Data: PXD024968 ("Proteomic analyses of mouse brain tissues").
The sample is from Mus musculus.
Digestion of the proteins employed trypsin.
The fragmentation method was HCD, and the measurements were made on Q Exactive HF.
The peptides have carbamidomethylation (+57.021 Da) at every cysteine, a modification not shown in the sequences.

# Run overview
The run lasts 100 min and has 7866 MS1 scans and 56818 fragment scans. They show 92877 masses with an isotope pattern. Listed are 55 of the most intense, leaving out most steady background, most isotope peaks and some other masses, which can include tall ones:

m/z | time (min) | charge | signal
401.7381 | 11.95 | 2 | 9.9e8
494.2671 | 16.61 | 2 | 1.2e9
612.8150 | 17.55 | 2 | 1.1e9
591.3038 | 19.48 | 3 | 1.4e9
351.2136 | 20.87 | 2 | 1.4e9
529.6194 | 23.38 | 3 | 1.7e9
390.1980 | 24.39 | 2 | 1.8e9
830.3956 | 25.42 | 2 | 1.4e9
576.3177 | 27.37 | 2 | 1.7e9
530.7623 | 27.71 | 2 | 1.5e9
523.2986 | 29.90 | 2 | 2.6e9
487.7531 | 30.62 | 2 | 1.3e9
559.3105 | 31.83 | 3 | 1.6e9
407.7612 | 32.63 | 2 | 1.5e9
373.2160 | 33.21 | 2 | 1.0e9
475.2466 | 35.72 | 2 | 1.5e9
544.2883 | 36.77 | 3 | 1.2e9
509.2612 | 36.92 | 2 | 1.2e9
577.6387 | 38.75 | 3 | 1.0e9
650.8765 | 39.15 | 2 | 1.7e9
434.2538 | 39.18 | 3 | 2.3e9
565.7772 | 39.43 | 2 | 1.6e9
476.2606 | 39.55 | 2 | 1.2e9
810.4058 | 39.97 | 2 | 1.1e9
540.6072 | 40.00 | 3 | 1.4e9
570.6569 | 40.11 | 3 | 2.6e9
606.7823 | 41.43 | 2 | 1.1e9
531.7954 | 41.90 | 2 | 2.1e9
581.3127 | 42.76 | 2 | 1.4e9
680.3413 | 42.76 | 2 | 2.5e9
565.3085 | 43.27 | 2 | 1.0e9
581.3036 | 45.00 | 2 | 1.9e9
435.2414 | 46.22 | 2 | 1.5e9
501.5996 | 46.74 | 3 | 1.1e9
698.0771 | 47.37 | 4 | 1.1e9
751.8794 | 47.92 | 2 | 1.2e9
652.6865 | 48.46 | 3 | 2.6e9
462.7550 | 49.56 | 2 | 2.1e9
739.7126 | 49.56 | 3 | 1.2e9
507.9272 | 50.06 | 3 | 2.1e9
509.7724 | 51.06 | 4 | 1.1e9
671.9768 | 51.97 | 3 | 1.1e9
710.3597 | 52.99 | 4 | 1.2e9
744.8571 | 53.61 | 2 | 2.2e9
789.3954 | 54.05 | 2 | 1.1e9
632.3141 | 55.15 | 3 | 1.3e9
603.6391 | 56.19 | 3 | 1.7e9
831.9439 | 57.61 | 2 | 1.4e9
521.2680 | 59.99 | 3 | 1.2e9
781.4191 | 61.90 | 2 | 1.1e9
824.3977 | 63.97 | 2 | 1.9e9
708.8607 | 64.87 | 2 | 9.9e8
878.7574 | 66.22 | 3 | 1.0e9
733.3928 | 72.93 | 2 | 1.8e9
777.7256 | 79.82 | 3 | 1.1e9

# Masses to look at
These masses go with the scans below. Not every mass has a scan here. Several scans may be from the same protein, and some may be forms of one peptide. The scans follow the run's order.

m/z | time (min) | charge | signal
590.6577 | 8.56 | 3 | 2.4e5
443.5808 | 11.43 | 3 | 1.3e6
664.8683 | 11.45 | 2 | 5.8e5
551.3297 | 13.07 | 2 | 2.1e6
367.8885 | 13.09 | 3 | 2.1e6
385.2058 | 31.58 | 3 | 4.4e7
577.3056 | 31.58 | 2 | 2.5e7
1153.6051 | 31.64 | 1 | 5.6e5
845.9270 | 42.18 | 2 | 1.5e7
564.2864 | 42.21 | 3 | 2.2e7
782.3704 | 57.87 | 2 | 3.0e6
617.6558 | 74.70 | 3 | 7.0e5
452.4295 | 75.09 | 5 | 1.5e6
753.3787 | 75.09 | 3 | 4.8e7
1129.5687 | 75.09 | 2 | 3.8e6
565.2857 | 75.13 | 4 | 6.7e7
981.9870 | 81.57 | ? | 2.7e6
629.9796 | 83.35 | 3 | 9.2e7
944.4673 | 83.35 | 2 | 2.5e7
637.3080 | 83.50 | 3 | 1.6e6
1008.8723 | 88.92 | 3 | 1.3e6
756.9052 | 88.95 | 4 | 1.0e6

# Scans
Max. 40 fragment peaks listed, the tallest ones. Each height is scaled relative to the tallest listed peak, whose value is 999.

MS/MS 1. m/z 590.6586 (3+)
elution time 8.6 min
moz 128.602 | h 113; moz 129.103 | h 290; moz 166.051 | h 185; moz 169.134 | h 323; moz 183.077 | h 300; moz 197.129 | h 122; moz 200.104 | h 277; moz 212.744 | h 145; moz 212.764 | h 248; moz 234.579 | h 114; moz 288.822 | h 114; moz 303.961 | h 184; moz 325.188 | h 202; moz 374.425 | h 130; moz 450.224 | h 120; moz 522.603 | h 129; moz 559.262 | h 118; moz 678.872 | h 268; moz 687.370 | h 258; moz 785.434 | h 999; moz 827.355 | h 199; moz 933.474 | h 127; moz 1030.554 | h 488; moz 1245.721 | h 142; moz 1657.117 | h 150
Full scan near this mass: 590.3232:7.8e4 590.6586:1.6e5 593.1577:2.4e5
Interpreted peaks: 450.224: y4; 1030.554: y9; 687.370: y12++ +QSK; 785.434: y14++ +PV; 200.104: b2 +AQ; 129.103: y1-H2O; 678.872: y12-NH3++; 183.077: b2-NH3; 169.134: internal PV-CO; 197.129: internal PV; 325.188: internal QPV
What it could be:
1. AQPVQSKPQKVQTSDK isolated at M+1 - very likely, 90%
Source protein: Isoform 2 of PDZ and LIM domain protein 7 (Pdlim7, Q3TJD7-2)

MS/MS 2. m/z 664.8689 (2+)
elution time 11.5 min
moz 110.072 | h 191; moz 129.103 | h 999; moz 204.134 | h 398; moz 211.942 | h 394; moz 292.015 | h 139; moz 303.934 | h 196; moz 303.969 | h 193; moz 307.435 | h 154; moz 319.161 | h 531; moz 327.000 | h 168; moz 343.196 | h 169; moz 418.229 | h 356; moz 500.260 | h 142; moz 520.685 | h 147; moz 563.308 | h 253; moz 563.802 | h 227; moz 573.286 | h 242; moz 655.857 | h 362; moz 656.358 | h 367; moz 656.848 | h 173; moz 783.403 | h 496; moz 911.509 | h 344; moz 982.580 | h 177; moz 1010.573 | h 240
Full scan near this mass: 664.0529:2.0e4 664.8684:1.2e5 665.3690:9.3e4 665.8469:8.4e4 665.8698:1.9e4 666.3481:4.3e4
Interpreted peaks: 204.134: y2 +GK; 319.161: y3 +D; 418.229: y4 +V; 783.403: b7; 911.509: b8 +K; 1010.573: b9 +V; 563.308: b10++ +D; 129.103: y1-H2O; 982.580: a9; 655.857: precursor-H2O++; 656.358: precursor-NH3++; 343.196: internal KVD
What it could be:
1. NRSNTPIKVDGK - very likely, 90%
Source protein: Glucose-6-phosphate isomerase (Gpi, P06745)

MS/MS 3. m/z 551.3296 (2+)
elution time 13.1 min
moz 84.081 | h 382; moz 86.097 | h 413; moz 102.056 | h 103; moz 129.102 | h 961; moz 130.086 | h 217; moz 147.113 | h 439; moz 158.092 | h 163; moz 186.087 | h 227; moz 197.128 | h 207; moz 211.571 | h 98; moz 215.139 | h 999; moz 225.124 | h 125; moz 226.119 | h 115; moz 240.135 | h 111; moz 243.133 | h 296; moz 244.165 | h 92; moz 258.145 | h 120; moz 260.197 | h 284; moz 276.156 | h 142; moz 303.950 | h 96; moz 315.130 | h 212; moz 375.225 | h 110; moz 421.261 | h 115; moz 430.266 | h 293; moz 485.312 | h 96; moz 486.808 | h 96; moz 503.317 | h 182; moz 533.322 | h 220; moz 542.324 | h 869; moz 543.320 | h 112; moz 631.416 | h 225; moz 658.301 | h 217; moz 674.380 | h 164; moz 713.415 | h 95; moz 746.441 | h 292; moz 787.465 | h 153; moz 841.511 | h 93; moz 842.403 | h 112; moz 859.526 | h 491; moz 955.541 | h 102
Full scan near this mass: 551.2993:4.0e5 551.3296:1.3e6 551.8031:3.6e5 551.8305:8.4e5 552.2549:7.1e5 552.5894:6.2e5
Interpreted peaks: 147.113: y1 +K; 276.156: y2 +E; 375.225: y3 +V; 503.317: y4 +K; 631.416: y5 +K; 746.441: y6 +D; 859.526: y7 +L; 430.266: y7++; 486.808: y8++ +I; 243.133: b2 +EI; 955.541: b8; 129.102: y1-H2O; 130.086: y1-NH3; 258.145: y2-H2O; 485.312: y4-H2O; 841.511: y7-H2O; 421.261: y7-H2O++; 225.124: b2-H2O; 102.056: a1; 215.139: a2; 542.324: precursor-H2O++; 84.081: imm. K-NH3; 86.097: imm. L/I
What it could be:
1. EILDKKVEK - near certain, 99%
Source protein: Heat shock protein HSP 90-beta (Hsp90ab1, P11499)

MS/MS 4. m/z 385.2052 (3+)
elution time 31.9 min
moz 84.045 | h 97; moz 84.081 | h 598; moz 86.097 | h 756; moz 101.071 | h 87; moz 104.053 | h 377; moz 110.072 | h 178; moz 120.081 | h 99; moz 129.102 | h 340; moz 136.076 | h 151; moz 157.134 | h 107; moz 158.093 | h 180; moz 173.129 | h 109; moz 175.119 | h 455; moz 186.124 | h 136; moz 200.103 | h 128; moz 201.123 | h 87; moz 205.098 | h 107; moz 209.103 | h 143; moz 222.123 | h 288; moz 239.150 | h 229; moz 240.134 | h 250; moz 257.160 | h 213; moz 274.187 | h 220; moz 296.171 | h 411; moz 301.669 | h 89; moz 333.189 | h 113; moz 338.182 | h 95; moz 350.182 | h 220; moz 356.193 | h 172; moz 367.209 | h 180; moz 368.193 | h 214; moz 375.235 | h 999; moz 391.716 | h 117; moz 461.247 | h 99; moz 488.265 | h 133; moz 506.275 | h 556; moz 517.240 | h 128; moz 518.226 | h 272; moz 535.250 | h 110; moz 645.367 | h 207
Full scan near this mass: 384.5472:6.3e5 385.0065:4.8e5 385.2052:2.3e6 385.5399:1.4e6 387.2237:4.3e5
Interpreted peaks: 175.119: y1 +R; 274.187: y2 +V; 375.235: y3 +T; 506.275: y4 +M; 257.160: b2 +QK; 535.250: b4 +YD; 158.093: y1-NH3; 488.265: y4-H2O; 301.669: y5-NH3++; 239.150: b2-H2O; 240.134: b2-NH3; 120.081: b2-H2O++; 517.240: b4-H2O; 518.226: b4-NH3; 101.071: a1; 173.129: internal TV-CO; 201.123: internal TV; 84.045: imm. Q-NH3; 84.081: imm. K-NH3; 86.097: imm. L/I; 104.053: imm. M; 136.076: imm. Y
What it could be:
1. QKYDIMTVR - near certain, 99%
Source protein: a variant or close relative of Troponin T, fast skeletal muscle (Tnnt3, Q9QZ47)

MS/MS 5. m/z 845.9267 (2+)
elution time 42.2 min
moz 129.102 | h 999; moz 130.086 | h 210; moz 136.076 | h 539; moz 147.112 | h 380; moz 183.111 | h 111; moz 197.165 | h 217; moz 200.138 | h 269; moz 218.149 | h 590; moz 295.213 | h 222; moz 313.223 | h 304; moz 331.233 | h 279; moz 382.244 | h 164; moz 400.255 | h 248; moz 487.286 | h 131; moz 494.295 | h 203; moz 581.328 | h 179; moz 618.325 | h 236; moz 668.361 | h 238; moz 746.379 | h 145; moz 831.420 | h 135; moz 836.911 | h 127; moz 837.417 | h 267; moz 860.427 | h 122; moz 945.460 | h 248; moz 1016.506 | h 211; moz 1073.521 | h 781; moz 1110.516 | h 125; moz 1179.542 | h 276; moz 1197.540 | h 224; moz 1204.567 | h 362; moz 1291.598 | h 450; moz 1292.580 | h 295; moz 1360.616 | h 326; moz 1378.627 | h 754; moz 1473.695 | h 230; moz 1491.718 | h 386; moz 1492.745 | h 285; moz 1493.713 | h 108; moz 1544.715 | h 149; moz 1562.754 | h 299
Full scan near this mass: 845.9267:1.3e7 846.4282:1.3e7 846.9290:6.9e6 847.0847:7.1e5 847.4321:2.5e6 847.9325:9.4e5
Interpreted peaks: 147.112: y1 +K; 218.149: y2 +A; 331.233: y3 +L; 494.295: y4 +Y; 581.328: y5 +S; 668.361: y6 +S; 831.420: y7 +Y; 945.460: y8 +N; 1016.506: y9 +A; 1073.521: y10 +G; 1204.567: y11 +M; 1291.598: y12 +S; 1378.627: y13 +S; 1491.718: y14 +L; 1562.754: y15 +A; 200.138: b2 +KA; 313.223: b3 +L; 400.255: b4 +S; 487.286: b5 +S; 618.325: b6 +M; 746.379: b8 +GA; 860.427: b9 +N; 1110.516: b11 +YS; 1197.540: b12 +S; 1360.616: b13 +Y; 1473.695: b14 +L; 129.102: y1-H2O; 130.086: y1-NH3; 183.111: b2-NH3; 295.213: b3-H2O; 382.244: b4-H2O; 1179.542: b12-H2O; 836.911: precursor-H2O++; 837.417: precursor-NH3++; 136.076: imm. Y
What it could be:
1. KALSSMGANYSSYLAK - near certain, 99%
Source protein: Troponin T, fast skeletal muscle (Tnnt3, Q9QZ47)

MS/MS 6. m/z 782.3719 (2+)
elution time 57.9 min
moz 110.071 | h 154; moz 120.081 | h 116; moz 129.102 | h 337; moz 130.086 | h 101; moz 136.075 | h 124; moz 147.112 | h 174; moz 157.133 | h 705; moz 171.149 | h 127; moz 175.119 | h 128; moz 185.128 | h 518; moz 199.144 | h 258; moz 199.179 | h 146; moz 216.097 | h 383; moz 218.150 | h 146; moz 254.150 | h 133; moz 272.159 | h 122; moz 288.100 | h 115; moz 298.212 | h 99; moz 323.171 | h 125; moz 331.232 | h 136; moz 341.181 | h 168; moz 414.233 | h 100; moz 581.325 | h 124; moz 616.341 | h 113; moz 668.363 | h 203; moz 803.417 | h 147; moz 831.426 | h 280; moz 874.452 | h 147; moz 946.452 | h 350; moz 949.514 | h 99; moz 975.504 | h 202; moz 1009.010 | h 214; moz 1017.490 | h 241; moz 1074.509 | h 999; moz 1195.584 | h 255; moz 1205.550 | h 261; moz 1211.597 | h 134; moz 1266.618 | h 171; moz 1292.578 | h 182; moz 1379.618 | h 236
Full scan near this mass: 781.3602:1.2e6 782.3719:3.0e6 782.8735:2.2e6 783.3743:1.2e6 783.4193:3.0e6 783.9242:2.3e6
Against scan 5, this peptide measures about 127.11 Da lighter. The peaks in common include that scan's y1, y2, y3, y5, y6 and y7.
Interpreted peaks: 147.112: y1 +K; 218.150: y2 +A; 331.232: y3 +L; 581.325: y5 +SY; 668.363: y6 +S; 831.426: y7 +Y; 946.452: y8 +N[Deamidated]; 1017.490: y9 +A; 1074.509: y10 +G; 1205.550: y11 +M; 1292.578: y12 +S; 1379.618: y13 +S; 185.128: b2 +AL; 272.159: b3 +S; 129.102: y1-H2O; 130.086: y1-NH3; 254.150: b3-H2O; 341.181: b4-H2O; 157.133: a2; 136.075: imm. Y
What it could be:
1. ALSSMGAN[Deamidated]YSSYLAK - near certain, 99%
Source protein: Troponin T, fast skeletal muscle (Tnnt3, Q9QZ47)

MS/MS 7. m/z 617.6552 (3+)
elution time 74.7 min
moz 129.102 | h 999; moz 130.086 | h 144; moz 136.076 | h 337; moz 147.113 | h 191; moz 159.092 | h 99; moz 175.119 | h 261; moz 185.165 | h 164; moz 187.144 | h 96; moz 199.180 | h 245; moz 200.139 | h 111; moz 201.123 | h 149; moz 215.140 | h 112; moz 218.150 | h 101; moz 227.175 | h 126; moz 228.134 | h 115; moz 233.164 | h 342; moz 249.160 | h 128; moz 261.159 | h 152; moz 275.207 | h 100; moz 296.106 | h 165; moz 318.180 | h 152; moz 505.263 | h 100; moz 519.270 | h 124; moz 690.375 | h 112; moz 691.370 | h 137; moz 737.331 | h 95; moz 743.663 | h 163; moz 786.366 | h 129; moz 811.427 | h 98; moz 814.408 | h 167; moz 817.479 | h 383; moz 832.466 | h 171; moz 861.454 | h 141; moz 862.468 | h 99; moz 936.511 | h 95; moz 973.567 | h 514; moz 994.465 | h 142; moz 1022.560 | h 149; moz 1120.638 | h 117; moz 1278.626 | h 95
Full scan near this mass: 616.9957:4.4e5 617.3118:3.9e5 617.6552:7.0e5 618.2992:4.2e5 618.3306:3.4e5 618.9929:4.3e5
Interpreted peaks: none made
What it could be: no peptide assigned

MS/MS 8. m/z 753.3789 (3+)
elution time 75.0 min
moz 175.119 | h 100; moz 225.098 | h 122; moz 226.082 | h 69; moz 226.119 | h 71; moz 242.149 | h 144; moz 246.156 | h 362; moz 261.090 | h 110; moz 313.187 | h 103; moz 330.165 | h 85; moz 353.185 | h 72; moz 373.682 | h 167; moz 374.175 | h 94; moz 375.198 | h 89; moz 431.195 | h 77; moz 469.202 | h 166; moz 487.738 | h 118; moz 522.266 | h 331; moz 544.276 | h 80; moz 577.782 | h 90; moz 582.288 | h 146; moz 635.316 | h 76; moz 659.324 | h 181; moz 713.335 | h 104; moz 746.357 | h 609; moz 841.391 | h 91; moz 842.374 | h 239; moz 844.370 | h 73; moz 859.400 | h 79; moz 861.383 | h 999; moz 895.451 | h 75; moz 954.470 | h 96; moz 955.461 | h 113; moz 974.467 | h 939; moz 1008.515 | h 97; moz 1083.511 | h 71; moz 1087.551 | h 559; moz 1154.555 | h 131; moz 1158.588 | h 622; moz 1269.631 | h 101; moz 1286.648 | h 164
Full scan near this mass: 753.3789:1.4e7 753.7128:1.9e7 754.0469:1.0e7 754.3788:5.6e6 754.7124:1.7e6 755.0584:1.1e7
Interpreted peaks: 175.119: y1 +R; 246.156: y2 +A; 375.198: y3 +E; 522.266: y4 +F; 659.324: y5 +H; 330.165: y5++; 746.357: y6 +S; 373.682: y6++; 861.383: y7 +D; 431.195: y7++; 974.467: y8 +I; 487.738: y8++; 1087.551: y9 +L; 544.276: y9++; 1158.588: y10 +A; 1286.648: y11 +Q; 1008.515: y17++; 859.400: b7; 1269.631: y11-NH3; 635.316: y11-NH3++; 225.098: b2-H2O; 226.082: b2-NH3; 469.202: b4-NH3; 582.288: b5-NH3; 713.335: b6-NH3; 841.391: b7-H2O; 842.374: b7-NH3; 954.470: b8-H2O; 955.461: b8-NH3; 1083.511: b9-NH3; 1154.555: b10-NH3; 577.782: b10-NH3++; 242.149: internal LQ; 261.090: internal ME; 313.187: internal LQA; 374.175: internal LME
What it could be:
1. QNKDLMELQALIDSHFEAR - near certain, 99%
Source protein: Troponin T, fast skeletal muscle (Tnnt3, Q9QZ47)

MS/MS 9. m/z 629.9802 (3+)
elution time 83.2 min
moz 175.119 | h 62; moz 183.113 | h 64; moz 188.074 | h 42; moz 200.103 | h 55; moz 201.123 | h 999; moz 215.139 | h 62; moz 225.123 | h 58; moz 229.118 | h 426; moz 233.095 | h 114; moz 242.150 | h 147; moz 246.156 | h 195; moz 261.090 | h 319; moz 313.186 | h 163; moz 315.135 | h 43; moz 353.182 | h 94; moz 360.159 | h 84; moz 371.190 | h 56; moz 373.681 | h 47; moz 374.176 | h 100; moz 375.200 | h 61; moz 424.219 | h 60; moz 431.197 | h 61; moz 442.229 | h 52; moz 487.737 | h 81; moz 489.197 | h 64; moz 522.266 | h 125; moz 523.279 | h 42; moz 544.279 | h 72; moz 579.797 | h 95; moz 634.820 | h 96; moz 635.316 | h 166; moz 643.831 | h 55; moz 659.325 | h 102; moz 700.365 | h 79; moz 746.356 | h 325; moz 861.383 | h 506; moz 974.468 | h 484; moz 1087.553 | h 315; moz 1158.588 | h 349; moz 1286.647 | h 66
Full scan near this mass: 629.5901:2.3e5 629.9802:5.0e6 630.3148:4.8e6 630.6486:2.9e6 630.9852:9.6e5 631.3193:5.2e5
Against scan 8, the neutral mass is about 370.20 Da lighter. Shared peaks include scan 8's y7, y7++, y8, y8++, y9, y9++, y10 and y11. Moved by the same mass: that scan's b7 to 489.197 (b4 here).
Interpreted peaks: 175.119: y1 +R; 246.156: y2 +A; 375.200: y3 +E; 522.266: y4 +F; 659.325: y5 +H; 746.356: y6 +S; 373.681: y6++; 861.383: y7 +D; 431.197: y7++; 974.468: y8 +I; 487.737: y8++; 1087.553: y9 +L; 544.279: y9++; 1158.588: y10 +A; 579.797: y10++; 1286.647: y11 +Q; 643.831: y11++; 700.365: y12++ +L; 229.118: b2 +DL; 360.159: b3 +M; 489.197: b4 +E; 634.820: y11-H2O++; 635.316: y11-NH3++; 201.123: a2; 200.103: internal QA; 233.095: internal ME-CO; 242.150: internal LQ; 261.090: internal ME; 313.186: internal LQA; 353.182: internal ELQ-H2O; 371.190: internal ELQ; 374.176: internal LME; 442.229: internal ELQA
What it could be:
1. DLMELQALIDSHFEAR - near certain, 99%
Source protein: Troponin T, fast skeletal muscle (Tnnt3, Q9QZ47)

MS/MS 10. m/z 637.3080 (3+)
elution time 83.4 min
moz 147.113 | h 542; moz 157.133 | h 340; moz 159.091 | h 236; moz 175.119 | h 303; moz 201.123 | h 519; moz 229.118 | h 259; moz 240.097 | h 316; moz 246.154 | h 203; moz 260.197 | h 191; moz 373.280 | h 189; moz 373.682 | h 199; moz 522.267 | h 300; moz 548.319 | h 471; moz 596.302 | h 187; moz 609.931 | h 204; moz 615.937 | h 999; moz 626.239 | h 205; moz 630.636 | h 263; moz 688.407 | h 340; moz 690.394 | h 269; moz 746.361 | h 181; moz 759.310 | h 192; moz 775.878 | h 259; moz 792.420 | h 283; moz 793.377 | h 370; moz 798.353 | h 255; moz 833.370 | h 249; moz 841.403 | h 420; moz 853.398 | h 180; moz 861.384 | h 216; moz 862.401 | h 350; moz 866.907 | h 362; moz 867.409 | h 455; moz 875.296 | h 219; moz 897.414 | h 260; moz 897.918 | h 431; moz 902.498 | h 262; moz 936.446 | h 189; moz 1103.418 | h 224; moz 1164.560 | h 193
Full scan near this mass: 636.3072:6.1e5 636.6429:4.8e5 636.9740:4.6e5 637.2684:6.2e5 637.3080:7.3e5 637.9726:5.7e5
Interpreted peaks: none made
What it could be: no confident match

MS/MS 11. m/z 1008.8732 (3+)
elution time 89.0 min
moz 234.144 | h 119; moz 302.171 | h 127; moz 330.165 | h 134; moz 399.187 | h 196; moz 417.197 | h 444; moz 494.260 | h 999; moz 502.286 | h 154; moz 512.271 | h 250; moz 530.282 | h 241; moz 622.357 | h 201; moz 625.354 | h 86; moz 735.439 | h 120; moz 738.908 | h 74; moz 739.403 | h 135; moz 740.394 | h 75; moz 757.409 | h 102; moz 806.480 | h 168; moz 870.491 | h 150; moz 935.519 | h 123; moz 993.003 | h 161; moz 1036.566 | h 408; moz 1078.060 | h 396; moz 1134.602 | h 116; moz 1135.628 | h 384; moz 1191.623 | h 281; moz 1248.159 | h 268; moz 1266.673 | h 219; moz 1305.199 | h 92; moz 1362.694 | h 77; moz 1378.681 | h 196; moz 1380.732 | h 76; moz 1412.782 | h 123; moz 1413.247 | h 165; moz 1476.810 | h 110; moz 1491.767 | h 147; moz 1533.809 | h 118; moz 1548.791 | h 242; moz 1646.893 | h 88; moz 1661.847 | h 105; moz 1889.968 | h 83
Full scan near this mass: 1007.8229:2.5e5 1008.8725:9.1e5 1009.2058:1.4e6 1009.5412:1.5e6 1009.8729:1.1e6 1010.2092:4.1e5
Interpreted peaks: 234.144: y2 +SK; 494.260: y4 +PY; 622.357: y5 +K; 735.439: y6 +L; 806.480: y7 +A; 935.519: y8 +E; 1036.566: y9 +T; 1135.628: y10 +V; 1266.673: y11 +M; 1476.810: y13 +PL; 738.908: y13++; 993.003: y19++; 1078.060: y21++ +GI; 1134.602: y22++ +I; 1191.623: y23++ +N; 1248.159: y24++ +I; 302.171: b3 +SIT; 417.197: b4 +D; 530.282: b5 +I; 757.409: b7 +IN; 870.491: b8 +I; 1378.681: b14; 1491.767: b15 +L; 1548.791: b16 +G; 1889.968: b19 +PLM; 399.187: b4-H2O; 512.271: b5-H2O; 625.354: b6-H2O; 739.403: b7-H2O; 502.286: a5; 330.165: internal ITD
What it could be:
1. SITDIINIGIGGSDLGPLMVTEALKPYSK plus a sodium ion in place of a proton (+21.982 Da), site not determined - very likely, 90%
Source protein: Glucose-6-phosphate isomerase (Gpi, P06745)

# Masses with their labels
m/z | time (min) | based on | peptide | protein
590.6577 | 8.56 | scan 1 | AQPVQSKPQKVQTSDK isolated at M+1 | Pdlim7
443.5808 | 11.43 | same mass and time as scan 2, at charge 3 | NRSNTPIKVDGK | Gpi
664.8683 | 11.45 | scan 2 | NRSNTPIKVDGK | Gpi
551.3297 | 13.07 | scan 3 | EILDKKVEK | Hsp90ab1
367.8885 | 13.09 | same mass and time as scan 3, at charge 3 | EILDKKVEK | Hsp90ab1
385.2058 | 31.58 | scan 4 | QKYDIMTVR | a variant or close relative of Tnnt3
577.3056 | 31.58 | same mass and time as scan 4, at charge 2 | QKYDIMTVR | a variant or close relative of Tnnt3
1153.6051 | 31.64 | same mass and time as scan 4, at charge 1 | QKYDIMTVR | a variant or close relative of Tnnt3
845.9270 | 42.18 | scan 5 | KALSSMGANYSSYLAK | Tnnt3
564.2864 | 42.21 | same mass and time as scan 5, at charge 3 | KALSSMGANYSSYLAK | Tnnt3
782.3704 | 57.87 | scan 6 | ALSSMGAN[Deamidated]YSSYLAK | Tnnt3
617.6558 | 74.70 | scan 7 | unknown | -
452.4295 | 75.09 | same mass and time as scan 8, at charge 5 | QNKDLMELQALIDSHFEAR | Tnnt3
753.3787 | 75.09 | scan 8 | QNKDLMELQALIDSHFEAR | Tnnt3
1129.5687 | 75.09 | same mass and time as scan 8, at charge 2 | QNKDLMELQALIDSHFEAR | Tnnt3
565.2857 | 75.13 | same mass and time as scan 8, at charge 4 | QNKDLMELQALIDSHFEAR | Tnnt3
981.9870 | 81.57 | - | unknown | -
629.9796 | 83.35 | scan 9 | DLMELQALIDSHFEAR | Tnnt3
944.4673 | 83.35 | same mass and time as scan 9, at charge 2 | DLMELQALIDSHFEAR | Tnnt3
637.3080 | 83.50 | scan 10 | unknown | -
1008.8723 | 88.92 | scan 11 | SITDIINIGIGGSDLGPLMVTEALKPYSK with a sodium ion in place of a proton (+21.982 Da) (unlocalised) | Gpi
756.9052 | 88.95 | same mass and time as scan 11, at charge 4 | SITDIINIGIGGSDLGPLMVTEALKPYSK with a sodium ion in place of a proton (+21.982 Da) (unlocalised) | Gpi

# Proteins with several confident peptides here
- Scans 2 and 11: 2 peptides of Glucose-6-phosphate isomerase (Gpi, P06745). These scans cover residues 105-116 and 148-176 of its 558 residues.
- Scans 4, 5, 6, 8 and 9: 5 peptides of Troponin T, fast skeletal muscle (Tnnt3, Q9QZ47) or of its close relatives.